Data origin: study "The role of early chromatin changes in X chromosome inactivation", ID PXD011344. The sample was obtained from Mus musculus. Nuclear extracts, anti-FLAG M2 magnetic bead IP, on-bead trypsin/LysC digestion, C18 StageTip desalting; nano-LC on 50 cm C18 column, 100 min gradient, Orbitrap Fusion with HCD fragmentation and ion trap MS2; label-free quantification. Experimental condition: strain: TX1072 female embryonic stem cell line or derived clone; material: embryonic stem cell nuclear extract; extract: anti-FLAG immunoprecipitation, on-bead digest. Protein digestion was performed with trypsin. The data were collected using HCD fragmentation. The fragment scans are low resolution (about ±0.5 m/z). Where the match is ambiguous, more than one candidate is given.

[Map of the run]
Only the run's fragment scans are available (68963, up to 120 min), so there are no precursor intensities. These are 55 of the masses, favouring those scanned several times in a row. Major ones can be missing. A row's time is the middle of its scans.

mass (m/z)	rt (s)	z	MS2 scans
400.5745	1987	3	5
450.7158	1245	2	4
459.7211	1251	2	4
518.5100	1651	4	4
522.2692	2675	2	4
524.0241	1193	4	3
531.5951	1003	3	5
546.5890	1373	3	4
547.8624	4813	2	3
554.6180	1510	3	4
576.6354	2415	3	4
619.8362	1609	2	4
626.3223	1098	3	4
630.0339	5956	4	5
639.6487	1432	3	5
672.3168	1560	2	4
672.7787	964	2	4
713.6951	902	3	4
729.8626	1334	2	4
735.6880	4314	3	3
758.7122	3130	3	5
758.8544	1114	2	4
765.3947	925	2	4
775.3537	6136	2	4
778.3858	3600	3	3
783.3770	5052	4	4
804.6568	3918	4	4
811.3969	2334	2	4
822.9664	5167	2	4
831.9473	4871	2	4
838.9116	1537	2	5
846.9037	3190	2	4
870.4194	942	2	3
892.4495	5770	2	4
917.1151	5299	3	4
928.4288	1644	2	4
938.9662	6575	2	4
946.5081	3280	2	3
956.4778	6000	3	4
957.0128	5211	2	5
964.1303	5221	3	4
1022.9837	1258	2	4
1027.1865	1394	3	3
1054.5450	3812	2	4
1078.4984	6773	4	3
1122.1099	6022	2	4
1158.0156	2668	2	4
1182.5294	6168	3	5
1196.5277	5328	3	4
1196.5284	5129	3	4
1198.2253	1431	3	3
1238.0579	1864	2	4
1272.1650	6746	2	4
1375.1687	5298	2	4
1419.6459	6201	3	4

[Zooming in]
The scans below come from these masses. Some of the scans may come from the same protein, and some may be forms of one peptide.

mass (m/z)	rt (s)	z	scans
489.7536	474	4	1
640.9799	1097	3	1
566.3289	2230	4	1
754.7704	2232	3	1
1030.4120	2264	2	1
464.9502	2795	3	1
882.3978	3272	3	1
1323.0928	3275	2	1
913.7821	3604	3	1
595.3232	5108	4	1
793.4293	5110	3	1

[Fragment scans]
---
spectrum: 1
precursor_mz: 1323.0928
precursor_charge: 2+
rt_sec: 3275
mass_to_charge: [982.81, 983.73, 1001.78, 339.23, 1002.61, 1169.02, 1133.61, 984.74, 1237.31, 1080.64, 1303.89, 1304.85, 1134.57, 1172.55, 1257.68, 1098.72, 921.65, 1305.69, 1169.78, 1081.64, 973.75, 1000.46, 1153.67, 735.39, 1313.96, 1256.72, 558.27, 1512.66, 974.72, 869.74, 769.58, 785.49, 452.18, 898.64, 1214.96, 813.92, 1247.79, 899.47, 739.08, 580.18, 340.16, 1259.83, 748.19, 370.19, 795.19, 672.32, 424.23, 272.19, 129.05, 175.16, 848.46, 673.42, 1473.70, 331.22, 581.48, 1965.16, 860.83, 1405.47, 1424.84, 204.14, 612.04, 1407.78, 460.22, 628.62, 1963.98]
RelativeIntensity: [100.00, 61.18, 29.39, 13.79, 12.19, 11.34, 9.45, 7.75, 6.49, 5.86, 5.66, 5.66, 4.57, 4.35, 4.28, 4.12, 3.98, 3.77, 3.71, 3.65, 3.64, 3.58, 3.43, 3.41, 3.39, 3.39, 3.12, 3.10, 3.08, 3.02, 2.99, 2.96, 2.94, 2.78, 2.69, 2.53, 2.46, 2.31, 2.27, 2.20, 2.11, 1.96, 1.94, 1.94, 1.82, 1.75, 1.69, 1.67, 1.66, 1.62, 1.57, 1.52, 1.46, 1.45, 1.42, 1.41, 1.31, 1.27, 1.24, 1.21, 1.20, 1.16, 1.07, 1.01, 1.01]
Match: GDAEGPARMDATPQDPDADFQELAK
Reliability: very likely, 90%
Other candidates: none
Protein: RIKEN cDNA 2900026A02 gene (2900026A02Rik, A0A1B0GR85)
Ion assignments:
| m/z | ion |
|---|---|
| 1133.61 | y10 |
| 1237.31 | y23 2+ |
| 1134.57 | y10 iso1 |
| 1172.55 | b12 |
| 921.65 | y8 |
| 1000.46 | b10 |
| 735.39 | y6 |
| 1512.66 | b15 |
| 580.18 | b7-H2O |

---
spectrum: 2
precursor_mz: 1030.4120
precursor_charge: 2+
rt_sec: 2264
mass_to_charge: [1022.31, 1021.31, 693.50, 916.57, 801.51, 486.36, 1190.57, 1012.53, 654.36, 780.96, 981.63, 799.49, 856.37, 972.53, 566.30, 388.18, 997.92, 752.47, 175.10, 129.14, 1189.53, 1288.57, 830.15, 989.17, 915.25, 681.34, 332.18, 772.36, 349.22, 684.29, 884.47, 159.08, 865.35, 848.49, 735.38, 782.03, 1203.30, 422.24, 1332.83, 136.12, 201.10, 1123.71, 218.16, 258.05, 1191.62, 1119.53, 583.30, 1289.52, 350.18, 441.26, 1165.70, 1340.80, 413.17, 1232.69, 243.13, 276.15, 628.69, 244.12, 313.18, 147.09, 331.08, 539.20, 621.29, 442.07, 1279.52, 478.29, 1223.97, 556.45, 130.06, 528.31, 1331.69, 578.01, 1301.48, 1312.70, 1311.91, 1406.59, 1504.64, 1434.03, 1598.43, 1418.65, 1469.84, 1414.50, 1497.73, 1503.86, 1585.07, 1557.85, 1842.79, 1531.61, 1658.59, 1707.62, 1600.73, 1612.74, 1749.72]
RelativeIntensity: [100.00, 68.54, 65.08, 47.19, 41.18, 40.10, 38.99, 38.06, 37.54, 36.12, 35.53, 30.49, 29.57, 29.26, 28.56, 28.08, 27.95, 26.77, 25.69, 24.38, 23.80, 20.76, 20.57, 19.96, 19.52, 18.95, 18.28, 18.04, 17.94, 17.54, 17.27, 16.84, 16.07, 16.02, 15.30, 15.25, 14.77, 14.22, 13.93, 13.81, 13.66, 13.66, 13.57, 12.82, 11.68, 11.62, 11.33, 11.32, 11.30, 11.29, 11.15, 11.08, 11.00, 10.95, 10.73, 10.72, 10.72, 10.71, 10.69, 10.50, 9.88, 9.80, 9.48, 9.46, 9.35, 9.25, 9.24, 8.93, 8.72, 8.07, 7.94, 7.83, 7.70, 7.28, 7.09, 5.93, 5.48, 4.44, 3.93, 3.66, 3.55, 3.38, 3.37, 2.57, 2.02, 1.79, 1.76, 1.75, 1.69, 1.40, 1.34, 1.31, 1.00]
Match: SAGDAGPSEVS(+79.97)PEDDGSFQK
Reliability: near certain, 98%
Other candidates: none
Protein: RIKEN cDNA 2900026A02 gene (2900026A02Rik, A0A1B0GR85)
Ion assignments:
| m/z | ion |
|---|---|
| 1022.31 | y9 |
| 1021.31 | precursor-H2O 2+ |
| 801.51 | y14 2+ |
| 1190.57 | y11-H3PO4 |
| 780.96 | y15-H3PO4 2+ |
| 981.63 | precursor-H3PO4 2+ |
| 566.30 | y5 |
| 752.47 | y14-H3PO4 2+ |
| 129.14 | y1-H2O |
| 1189.53 | y10 |
| 1288.57 | y11 |
| 830.15 | y15 2+ |
| 681.34 | y6 |
| 772.36 | b9 |
| 159.08 | b2 |
| 865.35 | y16 2+ |
| 422.24 | y3 |
| 1191.62 | y11-H3PO4 iso1 |
| 1289.52 | y11 iso1 |
| 441.26 | b6-H2O |
| 313.18 | b4-H2O |
| 147.09 | y1 |
| 331.08 | b4 |
| 556.45 | b7 |
| 528.31 | a7 |
| 1406.59 | y13-H3PO4 |
| 1504.64 | y13 |
| 1503.86 | y14-H3PO4 |
| 1658.59 | y15 |

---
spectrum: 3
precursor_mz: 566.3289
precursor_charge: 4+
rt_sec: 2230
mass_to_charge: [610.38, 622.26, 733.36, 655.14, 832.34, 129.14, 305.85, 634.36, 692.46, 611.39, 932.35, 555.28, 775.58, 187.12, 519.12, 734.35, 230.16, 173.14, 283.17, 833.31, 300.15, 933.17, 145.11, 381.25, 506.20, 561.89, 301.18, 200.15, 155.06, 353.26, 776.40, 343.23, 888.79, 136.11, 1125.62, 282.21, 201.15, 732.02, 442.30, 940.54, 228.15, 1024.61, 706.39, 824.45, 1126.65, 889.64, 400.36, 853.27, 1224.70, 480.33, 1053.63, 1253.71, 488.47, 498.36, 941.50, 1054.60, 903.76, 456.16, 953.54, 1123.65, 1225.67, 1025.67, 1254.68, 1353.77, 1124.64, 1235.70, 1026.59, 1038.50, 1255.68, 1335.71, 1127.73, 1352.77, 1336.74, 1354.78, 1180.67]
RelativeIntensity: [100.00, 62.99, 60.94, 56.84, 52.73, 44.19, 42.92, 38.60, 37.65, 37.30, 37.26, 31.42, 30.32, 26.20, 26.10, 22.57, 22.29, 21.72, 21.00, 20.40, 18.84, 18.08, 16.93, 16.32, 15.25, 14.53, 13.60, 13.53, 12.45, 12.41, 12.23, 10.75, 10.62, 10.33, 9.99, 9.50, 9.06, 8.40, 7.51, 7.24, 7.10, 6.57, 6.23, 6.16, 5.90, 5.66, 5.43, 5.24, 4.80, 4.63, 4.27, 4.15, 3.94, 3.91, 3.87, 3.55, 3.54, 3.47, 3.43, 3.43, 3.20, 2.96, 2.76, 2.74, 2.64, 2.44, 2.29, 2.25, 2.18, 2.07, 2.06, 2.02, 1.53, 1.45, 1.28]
Match: ATQVSLLSARPEVATKPAVPAR
Reliability: near certain, 99%
Other candidates: none
Protein: RIKEN cDNA 2900026A02 gene (2900026A02Rik, A0A1B0GR85)
Ion assignments:
| m/z | ion |
|---|---|
| 610.38 | y6 |
| 655.14 | y19 3+ |
| 832.34 | y16 2+ |
| 305.85 | y6 2+ |
| 611.39 | y6 iso1 |
| 932.35 | y18 2+ |
| 555.28 | y16 3+ |
| 775.58 | y15 2+ |
| 173.14 | b2 |
| 283.17 | b3-H2O |
| 145.11 | a2 |
| 561.89 | precursor-H2O 4+ |
| 155.06 | b2-H2O |
| 343.23 | y3 |
| 888.79 | y17 2+ |
| 732.02 | y14 2+ |
| 442.30 | y4 |
| 228.15 | y2-H2O |
| 400.36 | b4 |
| 1253.71 | b12 |
| 488.47 | y14 3+ |
| 1254.68 | b12 iso1 |
| 1335.71 | b13-NH3 |
| 1352.77 | b13 |
| 1336.74 | b13-NH3 iso1 |

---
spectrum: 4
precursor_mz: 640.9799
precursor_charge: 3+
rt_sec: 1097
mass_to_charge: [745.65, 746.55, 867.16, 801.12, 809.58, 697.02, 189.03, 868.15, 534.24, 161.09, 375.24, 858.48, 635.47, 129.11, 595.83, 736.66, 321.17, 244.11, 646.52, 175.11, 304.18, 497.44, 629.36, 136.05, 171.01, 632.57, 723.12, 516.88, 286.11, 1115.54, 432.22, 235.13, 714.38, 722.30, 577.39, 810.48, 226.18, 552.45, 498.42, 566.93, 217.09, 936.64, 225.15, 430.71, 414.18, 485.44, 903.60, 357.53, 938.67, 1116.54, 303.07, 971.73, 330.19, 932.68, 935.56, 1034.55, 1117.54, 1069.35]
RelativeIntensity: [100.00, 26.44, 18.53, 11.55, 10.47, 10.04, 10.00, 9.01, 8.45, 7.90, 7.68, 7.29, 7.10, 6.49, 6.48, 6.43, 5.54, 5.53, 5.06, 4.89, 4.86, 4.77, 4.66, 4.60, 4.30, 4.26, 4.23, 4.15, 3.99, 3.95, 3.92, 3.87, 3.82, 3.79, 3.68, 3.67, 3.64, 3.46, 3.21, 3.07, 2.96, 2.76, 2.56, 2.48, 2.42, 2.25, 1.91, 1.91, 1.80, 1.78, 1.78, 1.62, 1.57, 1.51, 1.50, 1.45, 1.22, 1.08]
Match: STDQPTTSAGDRTLDLSR
Reliability: near certain, 99%
Other candidates: none
Protein: RIKEN cDNA 2900026A02 gene (2900026A02Rik, A0A1B0GR85)
Ion assignments:
| m/z | ion |
|---|---|
| 745.65 | y14 2+ |
| 867.16 | y16 2+ |
| 809.58 | y15 2+ |
| 697.02 | y13 2+ |
| 189.03 | b2 |
| 534.24 | y15-H2O 3+ |
| 161.09 | a2 |
| 375.24 | y3 |
| 595.83 | y11 2+ |
| 244.11 | y2-H2O |
| 646.52 | y12 2+ |
| 175.11 | y1 |
| 304.18 | b3 |
| 171.01 | b2-H2O |
| 516.88 | y9 2+ |
| 286.11 | b3-H2O |
| 432.22 | b4 |
| 714.38 | b7-NH3 |
| 552.45 | y10 2+ |
| 430.71 | y7 2+ |
| 414.18 | b4-H2O |

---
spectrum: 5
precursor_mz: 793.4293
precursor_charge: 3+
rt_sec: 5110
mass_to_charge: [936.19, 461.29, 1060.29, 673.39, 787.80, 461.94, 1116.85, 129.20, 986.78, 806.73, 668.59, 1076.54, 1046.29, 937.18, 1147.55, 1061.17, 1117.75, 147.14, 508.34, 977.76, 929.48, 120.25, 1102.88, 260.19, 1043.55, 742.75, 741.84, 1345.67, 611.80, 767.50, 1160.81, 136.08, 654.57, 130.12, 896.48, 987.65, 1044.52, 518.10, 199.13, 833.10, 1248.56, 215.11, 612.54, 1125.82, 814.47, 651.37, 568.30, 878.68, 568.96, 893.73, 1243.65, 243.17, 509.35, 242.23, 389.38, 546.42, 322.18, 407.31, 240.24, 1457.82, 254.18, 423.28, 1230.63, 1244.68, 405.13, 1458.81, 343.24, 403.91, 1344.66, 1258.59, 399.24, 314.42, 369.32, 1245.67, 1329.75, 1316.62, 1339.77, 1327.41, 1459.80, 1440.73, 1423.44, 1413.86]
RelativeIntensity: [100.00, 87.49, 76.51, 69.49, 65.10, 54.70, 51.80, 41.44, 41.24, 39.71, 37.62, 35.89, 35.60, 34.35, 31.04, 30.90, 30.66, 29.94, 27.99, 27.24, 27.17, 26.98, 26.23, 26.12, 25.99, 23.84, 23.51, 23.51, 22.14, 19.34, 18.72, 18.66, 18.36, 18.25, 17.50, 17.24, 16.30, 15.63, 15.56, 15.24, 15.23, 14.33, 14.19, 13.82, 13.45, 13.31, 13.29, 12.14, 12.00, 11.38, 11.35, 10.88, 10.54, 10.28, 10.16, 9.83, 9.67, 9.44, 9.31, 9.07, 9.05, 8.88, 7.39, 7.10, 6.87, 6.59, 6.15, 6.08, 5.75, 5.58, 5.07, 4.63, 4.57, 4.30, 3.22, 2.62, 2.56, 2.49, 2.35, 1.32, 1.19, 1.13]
Match: RPRPLSVDLTSIFESGDTFLK
Reliability: near certain, 98%
Other candidates: none
Protein: RIKEN cDNA 2900026A02 gene (2900026A02Rik, A0A1B0GR85)
Ion assignments:
| m/z | ion |
|---|---|
| 936.19 | b17 2+ |
| 461.29 | b8 2+ |
| 1060.29 | b19 2+ |
| 787.80 | precursor-H2O 3+ |
| 1116.85 | b20 2+ |
| 129.20 | a1 or y1-H2O |
| 986.78 | b18 2+ |
| 806.73 | b14 2+ |
| 668.59 | b12 2+ |
| 147.14 | y1 |
| 508.34 | y4 |
| 977.76 | b18-H2O 2+ |
| 120.25 | imm F |
| 260.19 | y2 |
| 1043.55 | y9 |
| 741.84 | b13 2+ or y20 3+ |
| 611.80 | b11 2+ |
| 767.50 | y7 |
| 896.48 | y8 |
| 1044.52 | y9 iso1 |
| 518.10 | b9 2+ |
| 568.30 | b10 2+ |
| 878.68 | b16 2+ |
| 1243.65 | y11 |
| 243.17 | y2-NH3 |
| 509.35 | y4 iso1 |
| 242.23 | y2-H2O |
| 389.38 | y3-H2O |
| 407.31 | y3 |
| 1457.82 | y13 |
| 254.18 | b2 |
| 1244.68 | y11 iso1 |
| 1458.81 | y13 iso1 |
| 403.91 | b7 2+ |
| 1344.66 | y12 |

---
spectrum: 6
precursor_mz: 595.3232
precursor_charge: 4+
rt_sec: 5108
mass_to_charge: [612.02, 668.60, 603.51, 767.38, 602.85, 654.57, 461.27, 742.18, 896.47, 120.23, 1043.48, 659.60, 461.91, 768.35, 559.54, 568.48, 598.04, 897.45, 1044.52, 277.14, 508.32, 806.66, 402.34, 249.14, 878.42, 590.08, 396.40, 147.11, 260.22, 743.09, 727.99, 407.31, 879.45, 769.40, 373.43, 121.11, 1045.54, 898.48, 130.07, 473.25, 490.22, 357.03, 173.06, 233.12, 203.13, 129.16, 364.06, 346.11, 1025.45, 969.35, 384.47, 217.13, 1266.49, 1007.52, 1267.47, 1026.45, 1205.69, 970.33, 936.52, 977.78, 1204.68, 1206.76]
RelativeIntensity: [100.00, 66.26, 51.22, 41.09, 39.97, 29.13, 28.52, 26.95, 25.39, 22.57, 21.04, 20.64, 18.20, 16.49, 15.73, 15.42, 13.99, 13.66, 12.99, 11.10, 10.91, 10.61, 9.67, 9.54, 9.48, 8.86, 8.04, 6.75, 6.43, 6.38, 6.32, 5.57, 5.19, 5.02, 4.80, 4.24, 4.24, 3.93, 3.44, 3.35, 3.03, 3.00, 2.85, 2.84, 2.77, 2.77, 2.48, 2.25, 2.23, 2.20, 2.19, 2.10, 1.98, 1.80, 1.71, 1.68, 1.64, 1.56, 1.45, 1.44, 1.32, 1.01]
The same neutral mass as scan 5, at another charge and at about the same time. Shared peaks include scan 5's b12 2+, y1, y2, y3, y4, y7, y8 and y9.
Match: RPRPLSVDLTSIFESGDTFLK
Reliability: near certain, 99%
Other candidates: none
Protein: RIKEN cDNA 2900026A02 gene (2900026A02Rik, A0A1B0GR85)
Ion assignments:
| m/z | ion |
|---|---|
| 612.02 | b11 2+ |
| 668.60 | b12 2+ |
| 767.38 | y7 |
| 602.85 | b11-H2O 2+ |
| 461.27 | b8 2+ |
| 742.18 | b13 2+ |
| 896.47 | y8 |
| 120.23 | imm F |
| 1043.48 | y9 |
| 659.60 | b12-H2O 2+ |
| 768.35 | y7 iso1 |
| 559.54 | b10-H2O 2+ |
| 568.48 | b10 2+ |
| 897.45 | y8 iso1 |
| 1044.52 | y9 iso1 |
| 508.32 | y4 |
| 806.66 | b14 2+ or b7 |
| 878.42 | y8-H2O or b16 2+ |
| 147.11 | y1 |
| 260.22 | y2 |
| 407.31 | y3 |
| 130.07 | y1-NH3 |
| 1025.45 | y9-H2O |
| 1026.45 | y9-H2O iso1 |

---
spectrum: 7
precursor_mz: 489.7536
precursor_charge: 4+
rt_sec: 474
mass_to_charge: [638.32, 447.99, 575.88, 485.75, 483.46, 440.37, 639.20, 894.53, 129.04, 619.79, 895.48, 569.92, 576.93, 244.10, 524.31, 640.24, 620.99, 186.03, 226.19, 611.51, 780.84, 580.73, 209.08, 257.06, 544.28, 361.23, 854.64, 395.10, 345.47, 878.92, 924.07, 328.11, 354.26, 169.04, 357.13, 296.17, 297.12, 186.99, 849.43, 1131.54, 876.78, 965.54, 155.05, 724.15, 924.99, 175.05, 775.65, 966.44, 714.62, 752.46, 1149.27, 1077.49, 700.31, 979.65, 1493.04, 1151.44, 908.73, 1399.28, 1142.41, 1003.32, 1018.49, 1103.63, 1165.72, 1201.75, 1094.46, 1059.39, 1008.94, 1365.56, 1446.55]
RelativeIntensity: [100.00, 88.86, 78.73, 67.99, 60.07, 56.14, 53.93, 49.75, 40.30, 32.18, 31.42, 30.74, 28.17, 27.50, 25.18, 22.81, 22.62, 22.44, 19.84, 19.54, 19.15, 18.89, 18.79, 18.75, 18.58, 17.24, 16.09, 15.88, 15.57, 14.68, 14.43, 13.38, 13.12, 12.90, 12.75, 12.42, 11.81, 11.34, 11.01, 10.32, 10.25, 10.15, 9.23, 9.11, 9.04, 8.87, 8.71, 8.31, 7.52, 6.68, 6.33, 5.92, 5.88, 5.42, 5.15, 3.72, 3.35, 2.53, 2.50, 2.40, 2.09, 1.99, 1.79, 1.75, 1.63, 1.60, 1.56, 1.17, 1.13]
Match: AHSVENPAGQAPEAKPQPK
Reliability: near certain, 99%
Other candidates: none
Protein: RIKEN cDNA 2900026A02 gene (2900026A02Rik, A0A1B0GR85)
Ion assignments:
| m/z | ion |
|---|---|
| 638.32 | b6 |
| 447.99 | y8 2+ |
| 575.88 | y11 2+ |
| 483.46 | y9 2+ |
| 440.37 | y13 3+ |
| 639.20 | b6 iso1 |
| 894.53 | y8 |
| 129.04 | y1-H2O |
| 895.48 | y8 iso1 |
| 244.10 | y2 |
| 524.31 | b5 |
| 226.19 | y2-H2O |
| 611.51 | y12 2+ |
| 580.73 | b12 2+ |
| 209.08 | b2 |
| 354.26 | y3-H2O |
| 296.17 | b3 |
| 965.54 | y9 |

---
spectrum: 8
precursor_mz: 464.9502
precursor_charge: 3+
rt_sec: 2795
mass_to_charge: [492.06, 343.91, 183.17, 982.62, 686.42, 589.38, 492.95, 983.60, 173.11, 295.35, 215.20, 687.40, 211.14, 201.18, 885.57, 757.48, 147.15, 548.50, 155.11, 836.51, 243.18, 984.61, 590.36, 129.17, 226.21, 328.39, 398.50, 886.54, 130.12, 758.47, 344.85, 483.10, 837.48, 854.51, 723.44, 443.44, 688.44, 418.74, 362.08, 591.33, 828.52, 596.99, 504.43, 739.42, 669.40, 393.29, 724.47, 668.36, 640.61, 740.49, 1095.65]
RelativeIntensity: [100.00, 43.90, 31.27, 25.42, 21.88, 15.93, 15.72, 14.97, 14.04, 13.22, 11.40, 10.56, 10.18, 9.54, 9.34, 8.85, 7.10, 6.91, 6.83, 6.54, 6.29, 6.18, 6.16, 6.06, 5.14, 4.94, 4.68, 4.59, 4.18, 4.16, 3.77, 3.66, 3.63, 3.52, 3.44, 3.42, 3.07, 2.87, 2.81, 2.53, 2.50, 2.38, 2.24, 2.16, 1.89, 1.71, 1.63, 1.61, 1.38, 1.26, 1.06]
Match: LSPLPGAPRPFLK
Reliability: near certain, 99%
Other candidates: none
Protein: RIKEN cDNA 2900026A02 gene (2900026A02Rik, A0A1B0GR85)
Ion assignments:
| m/z | ion |
|---|---|
| 492.06 | y9 2+ |
| 183.17 | b2-H2O |
| 982.62 | y9 |
| 983.60 | y9 iso1 |
| 173.11 | a2 |
| 201.18 | b2 |
| 885.57 | y8 |
| 757.48 | y6 |
| 147.15 | y1 |
| 548.50 | y10 2+ |
| 243.18 | y2-NH3 |
| 129.17 | y1-H2O |
| 886.54 | y8 iso1 |
| 758.47 | y6 iso1 |
| 443.44 | y8 2+ |
| 828.52 | y7 |
| 596.99 | y11 2+ |
| 504.43 | y4 |
| 1095.65 | y10 |

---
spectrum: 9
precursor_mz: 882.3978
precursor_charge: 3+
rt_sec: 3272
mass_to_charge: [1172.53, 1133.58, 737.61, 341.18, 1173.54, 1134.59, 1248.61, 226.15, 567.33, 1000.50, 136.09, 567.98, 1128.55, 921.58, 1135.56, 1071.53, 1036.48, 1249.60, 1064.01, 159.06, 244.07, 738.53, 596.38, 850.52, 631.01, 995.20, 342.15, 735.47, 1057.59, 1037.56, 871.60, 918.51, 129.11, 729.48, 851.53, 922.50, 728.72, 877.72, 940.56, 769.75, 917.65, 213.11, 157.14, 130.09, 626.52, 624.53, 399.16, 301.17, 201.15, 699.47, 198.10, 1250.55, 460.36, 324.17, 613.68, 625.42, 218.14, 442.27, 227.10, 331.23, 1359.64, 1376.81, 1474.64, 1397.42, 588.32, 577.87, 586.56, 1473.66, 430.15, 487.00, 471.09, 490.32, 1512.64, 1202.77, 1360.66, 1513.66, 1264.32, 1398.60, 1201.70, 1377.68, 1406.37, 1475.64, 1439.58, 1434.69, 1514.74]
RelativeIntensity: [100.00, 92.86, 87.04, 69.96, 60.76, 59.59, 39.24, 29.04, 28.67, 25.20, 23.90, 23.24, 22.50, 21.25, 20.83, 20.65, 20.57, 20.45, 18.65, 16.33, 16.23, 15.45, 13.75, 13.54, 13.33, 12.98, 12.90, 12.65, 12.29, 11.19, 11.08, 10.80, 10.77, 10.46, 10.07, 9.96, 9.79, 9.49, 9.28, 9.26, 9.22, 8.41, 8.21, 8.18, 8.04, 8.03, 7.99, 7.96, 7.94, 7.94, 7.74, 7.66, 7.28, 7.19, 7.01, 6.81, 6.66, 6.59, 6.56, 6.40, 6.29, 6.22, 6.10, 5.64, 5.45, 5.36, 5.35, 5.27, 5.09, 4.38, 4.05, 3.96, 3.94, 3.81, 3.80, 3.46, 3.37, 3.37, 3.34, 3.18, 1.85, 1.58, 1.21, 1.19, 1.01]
The same neutral mass as scan 1, at another charge and at about the same time. Recurring here: that scan's b10, b12, b15, y6, y8 and y10.
Match: GDAEGPARMDATPQDPDADFQELAK
Reliability: near certain, 99%
Other candidates: none
Protein: RIKEN cDNA 2900026A02 gene (2900026A02Rik, A0A1B0GR85)
Ion assignments:
| m/z | ion |
|---|---|
| 1172.53 | b12 |
| 1133.58 | y10 |
| 737.61 | y13 2+ |
| 1173.54 | b12 iso1 |
| 1134.59 | y10 iso1 |
| 1248.61 | y11 |
| 226.15 | b3-H2O |
| 567.33 | y10 2+ |
| 1000.50 | b10 |
| 921.58 | y8 |
| 1071.53 | b11 |
| 1036.48 | y9 |
| 1249.60 | y11 iso1 |
| 244.07 | b3 |
| 850.52 | y7 |
| 735.47 | y6 |
| 1037.56 | y9 iso1 |
| 129.11 | y1-H2O |
| 922.50 | y8 iso1 |
| 626.52 | b13-H2O 2+ |
| 201.15 | y2-NH3 |
| 699.47 | b14 2+ |
| 460.36 | y4 |
| 218.14 | y2 |
| 442.27 | y4-H2O |
| 331.23 | y3 |
| 1359.64 | y12-NH3 |
| 1376.81 | y12 |
| 588.32 | y5 |
| 577.87 | b12-H2O 2+ |
| 1473.66 | y13 |
| 430.15 | b5 |
| 1512.64 | b15 |
| 1360.66 | y12-NH3 iso1 |
| 1513.66 | b15 iso1 |
| 1201.70 | y22 2+ |
| 1377.68 | y12 iso1 |

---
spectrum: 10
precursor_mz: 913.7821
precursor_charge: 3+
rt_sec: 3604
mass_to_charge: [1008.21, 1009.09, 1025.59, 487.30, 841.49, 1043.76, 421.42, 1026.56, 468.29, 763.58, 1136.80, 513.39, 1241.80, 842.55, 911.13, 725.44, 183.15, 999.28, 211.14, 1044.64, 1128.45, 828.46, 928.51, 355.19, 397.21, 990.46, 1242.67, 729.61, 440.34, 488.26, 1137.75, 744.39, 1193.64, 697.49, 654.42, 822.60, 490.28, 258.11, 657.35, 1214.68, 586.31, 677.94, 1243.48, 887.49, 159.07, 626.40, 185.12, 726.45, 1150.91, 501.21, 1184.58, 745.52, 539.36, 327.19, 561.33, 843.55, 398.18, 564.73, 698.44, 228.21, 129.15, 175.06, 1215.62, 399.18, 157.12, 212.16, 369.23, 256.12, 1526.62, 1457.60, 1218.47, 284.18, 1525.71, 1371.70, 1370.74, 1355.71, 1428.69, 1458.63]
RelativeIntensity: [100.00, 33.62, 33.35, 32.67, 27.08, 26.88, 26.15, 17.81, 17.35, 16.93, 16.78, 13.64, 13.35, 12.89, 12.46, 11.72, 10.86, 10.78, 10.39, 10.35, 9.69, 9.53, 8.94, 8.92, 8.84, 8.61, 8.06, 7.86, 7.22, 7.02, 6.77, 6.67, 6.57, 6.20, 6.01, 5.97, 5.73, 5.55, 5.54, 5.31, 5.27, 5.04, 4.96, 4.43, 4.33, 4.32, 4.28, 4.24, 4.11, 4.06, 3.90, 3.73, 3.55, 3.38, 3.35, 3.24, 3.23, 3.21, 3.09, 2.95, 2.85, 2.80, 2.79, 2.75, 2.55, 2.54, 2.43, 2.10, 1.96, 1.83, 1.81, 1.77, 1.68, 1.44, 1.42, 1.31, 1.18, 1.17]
Match: SGLPLWAPPHSAPGENCPSPSAVPAGSR
Reliability: near certain, 99%
Other candidates: none
Protein: RIKEN cDNA 2900026A02 gene (2900026A02Rik, A0A1B0GR85)
Ion assignments:
| m/z | ion |
|---|---|
| 1008.21 | y21 2+ |
| 1025.59 | y11 |
| 487.30 | y5 |
| 841.49 | y9 |
| 1043.76 | y22 2+ |
| 421.42 | y9 2+ |
| 1026.56 | y11 iso1 |
| 468.29 | b5 |
| 763.58 | y16 2+ |
| 1136.80 | y23 2+ |
| 513.39 | y11 2+ |
| 1241.80 | y25 2+ |
| 911.13 | y19 2+ |
| 725.44 | b7 |
| 1128.45 | y12 |
| 828.46 | y25 3+ |
| 928.51 | y10 |
| 355.19 | b4 |
| 440.34 | a5 |
| 488.26 | y5 iso1 |
| 744.39 | y8 |
| 654.42 | b6 |
| 822.60 | b8 |
| 258.11 | b3 |
| 657.35 | y7 |
| 1214.68 | b12 |
| 586.31 | y6 |
| 159.07 | imm W |
| 626.40 | a6 |
| 745.52 | y8 iso1 |
| 327.19 | a4 |
| 564.73 | y12 2+ |
| 175.06 | y1 |
| 1215.62 | b12 iso1 |
| 157.12 | y1-H2O |
| 1526.62 | y16 iso1 |
| 1525.71 | y16 |
| 1371.70 | y14 |
| 1428.69 | y15 |

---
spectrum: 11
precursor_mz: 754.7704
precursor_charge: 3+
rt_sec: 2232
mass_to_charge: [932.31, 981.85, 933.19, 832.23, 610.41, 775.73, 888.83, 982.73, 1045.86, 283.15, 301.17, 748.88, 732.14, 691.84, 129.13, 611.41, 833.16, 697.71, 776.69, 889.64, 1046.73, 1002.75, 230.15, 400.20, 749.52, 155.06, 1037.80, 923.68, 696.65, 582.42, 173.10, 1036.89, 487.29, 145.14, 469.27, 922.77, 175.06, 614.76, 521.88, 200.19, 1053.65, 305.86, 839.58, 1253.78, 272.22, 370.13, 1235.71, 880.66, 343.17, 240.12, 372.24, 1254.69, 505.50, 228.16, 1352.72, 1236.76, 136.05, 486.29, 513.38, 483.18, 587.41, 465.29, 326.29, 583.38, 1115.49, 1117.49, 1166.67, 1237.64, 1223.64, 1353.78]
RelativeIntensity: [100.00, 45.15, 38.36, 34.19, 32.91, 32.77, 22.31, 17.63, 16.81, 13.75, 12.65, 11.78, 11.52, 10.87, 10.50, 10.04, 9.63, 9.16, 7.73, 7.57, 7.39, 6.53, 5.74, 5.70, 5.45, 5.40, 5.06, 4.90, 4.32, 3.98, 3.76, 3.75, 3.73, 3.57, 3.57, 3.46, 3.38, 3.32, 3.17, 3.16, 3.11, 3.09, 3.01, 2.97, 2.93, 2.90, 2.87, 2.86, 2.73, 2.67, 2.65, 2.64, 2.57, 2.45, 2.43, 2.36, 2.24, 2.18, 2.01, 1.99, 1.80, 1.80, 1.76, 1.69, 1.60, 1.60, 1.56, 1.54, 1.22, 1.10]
Same neutral mass as scan 3, in a different charge state and at about the same time. The peaks in common include that scan's y3, y6, y6 2+, y14 2+, y15 2+, y16 2+, y17 2+ and y18 2+.
Match: ATQVSLLSARPEVATKPAVPAR
Reliability: near certain, 99%
Other candidates: none
Protein: RIKEN cDNA 2900026A02 gene (2900026A02Rik, A0A1B0GR85)
Ion assignments:
| m/z | ion |
|---|---|
| 932.31 | y18 2+ |
| 981.85 | y19 2+ |
| 832.23 | y16 2+ |
| 610.41 | y6 |
| 775.73 | y15 2+ |
| 888.83 | y17 2+ |
| 1045.86 | y20 2+ |
| 283.15 | b3-H2O |
| 301.17 | b3 |
| 748.88 | precursor-H2O 3+ |
| 732.14 | y14 2+ |
| 691.84 | y20-H2O 3+ or y20-NH3 3+ |
| 611.41 | y6 iso1 |
| 697.71 | y20 3+ |
| 400.20 | b4 |
| 155.06 | b2-H2O |
| 582.42 | b6-H2O |
| 173.10 | b2 |
| 487.29 | b5 |
| 145.14 | a2 |
| 469.27 | b5-H2O |
| 175.06 | y1 |
| 305.86 | y6 2+ |
| 839.58 | y8 |
| 1253.78 | b12 |
| 343.17 | y3 |
| 372.24 | a4 |
| 1254.69 | b12 iso1 |
| 228.16 | y2-H2O |
| 1352.72 | b13 |
| 513.38 | y5 |
| 583.38 | b6-H2O iso1 |
| 1353.78 | b13 iso1 |

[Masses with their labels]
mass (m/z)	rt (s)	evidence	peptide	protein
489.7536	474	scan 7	AHSVENPAGQAPEAKPQPK	RIKEN cDNA 2900026A02 gene (A0A1B0GR85)
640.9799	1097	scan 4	STDQPTTSAGDRTLDLSR	RIKEN cDNA 2900026A02 gene (A0A1B0GR85)
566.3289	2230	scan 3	ATQVSLLSARPEVATKPAVPAR	RIKEN cDNA 2900026A02 gene (A0A1B0GR85)
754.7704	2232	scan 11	ATQVSLLSARPEVATKPAVPAR	RIKEN cDNA 2900026A02 gene (A0A1B0GR85)
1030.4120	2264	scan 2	SAGDAGPSEVS(+79.97)PEDDGSFQK	RIKEN cDNA 2900026A02 gene (A0A1B0GR85)
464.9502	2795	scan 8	LSPLPGAPRPFLK	RIKEN cDNA 2900026A02 gene (A0A1B0GR85)
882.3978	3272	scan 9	GDAEGPARMDATPQDPDADFQELAK	RIKEN cDNA 2900026A02 gene (A0A1B0GR85)
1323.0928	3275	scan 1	GDAEGPARMDATPQDPDADFQELAK	RIKEN cDNA 2900026A02 gene (A0A1B0GR85)
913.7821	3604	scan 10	SGLPLWAPPHSAPGENCPSPSAVPAGSR	RIKEN cDNA 2900026A02 gene (A0A1B0GR85)
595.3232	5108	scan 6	RPRPLSVDLTSIFESGDTFLK	RIKEN cDNA 2900026A02 gene (A0A1B0GR85)
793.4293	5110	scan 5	RPRPLSVDLTSIFESGDTFLK	RIKEN cDNA 2900026A02 gene (A0A1B0GR85)

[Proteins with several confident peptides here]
- Scans 1, 2, 3, 4, 5, 6, 7, 8, 9, 10 and 11: 8 peptides of RIKEN cDNA 2900026A02 gene (2900026A02Rik, A0A1B0GR85). These scans cover residues 58-70, 170-191, 225-243, 283-303, 326-350, 590-609, 1078-1095 and 1261-1288 of its 1767 residues.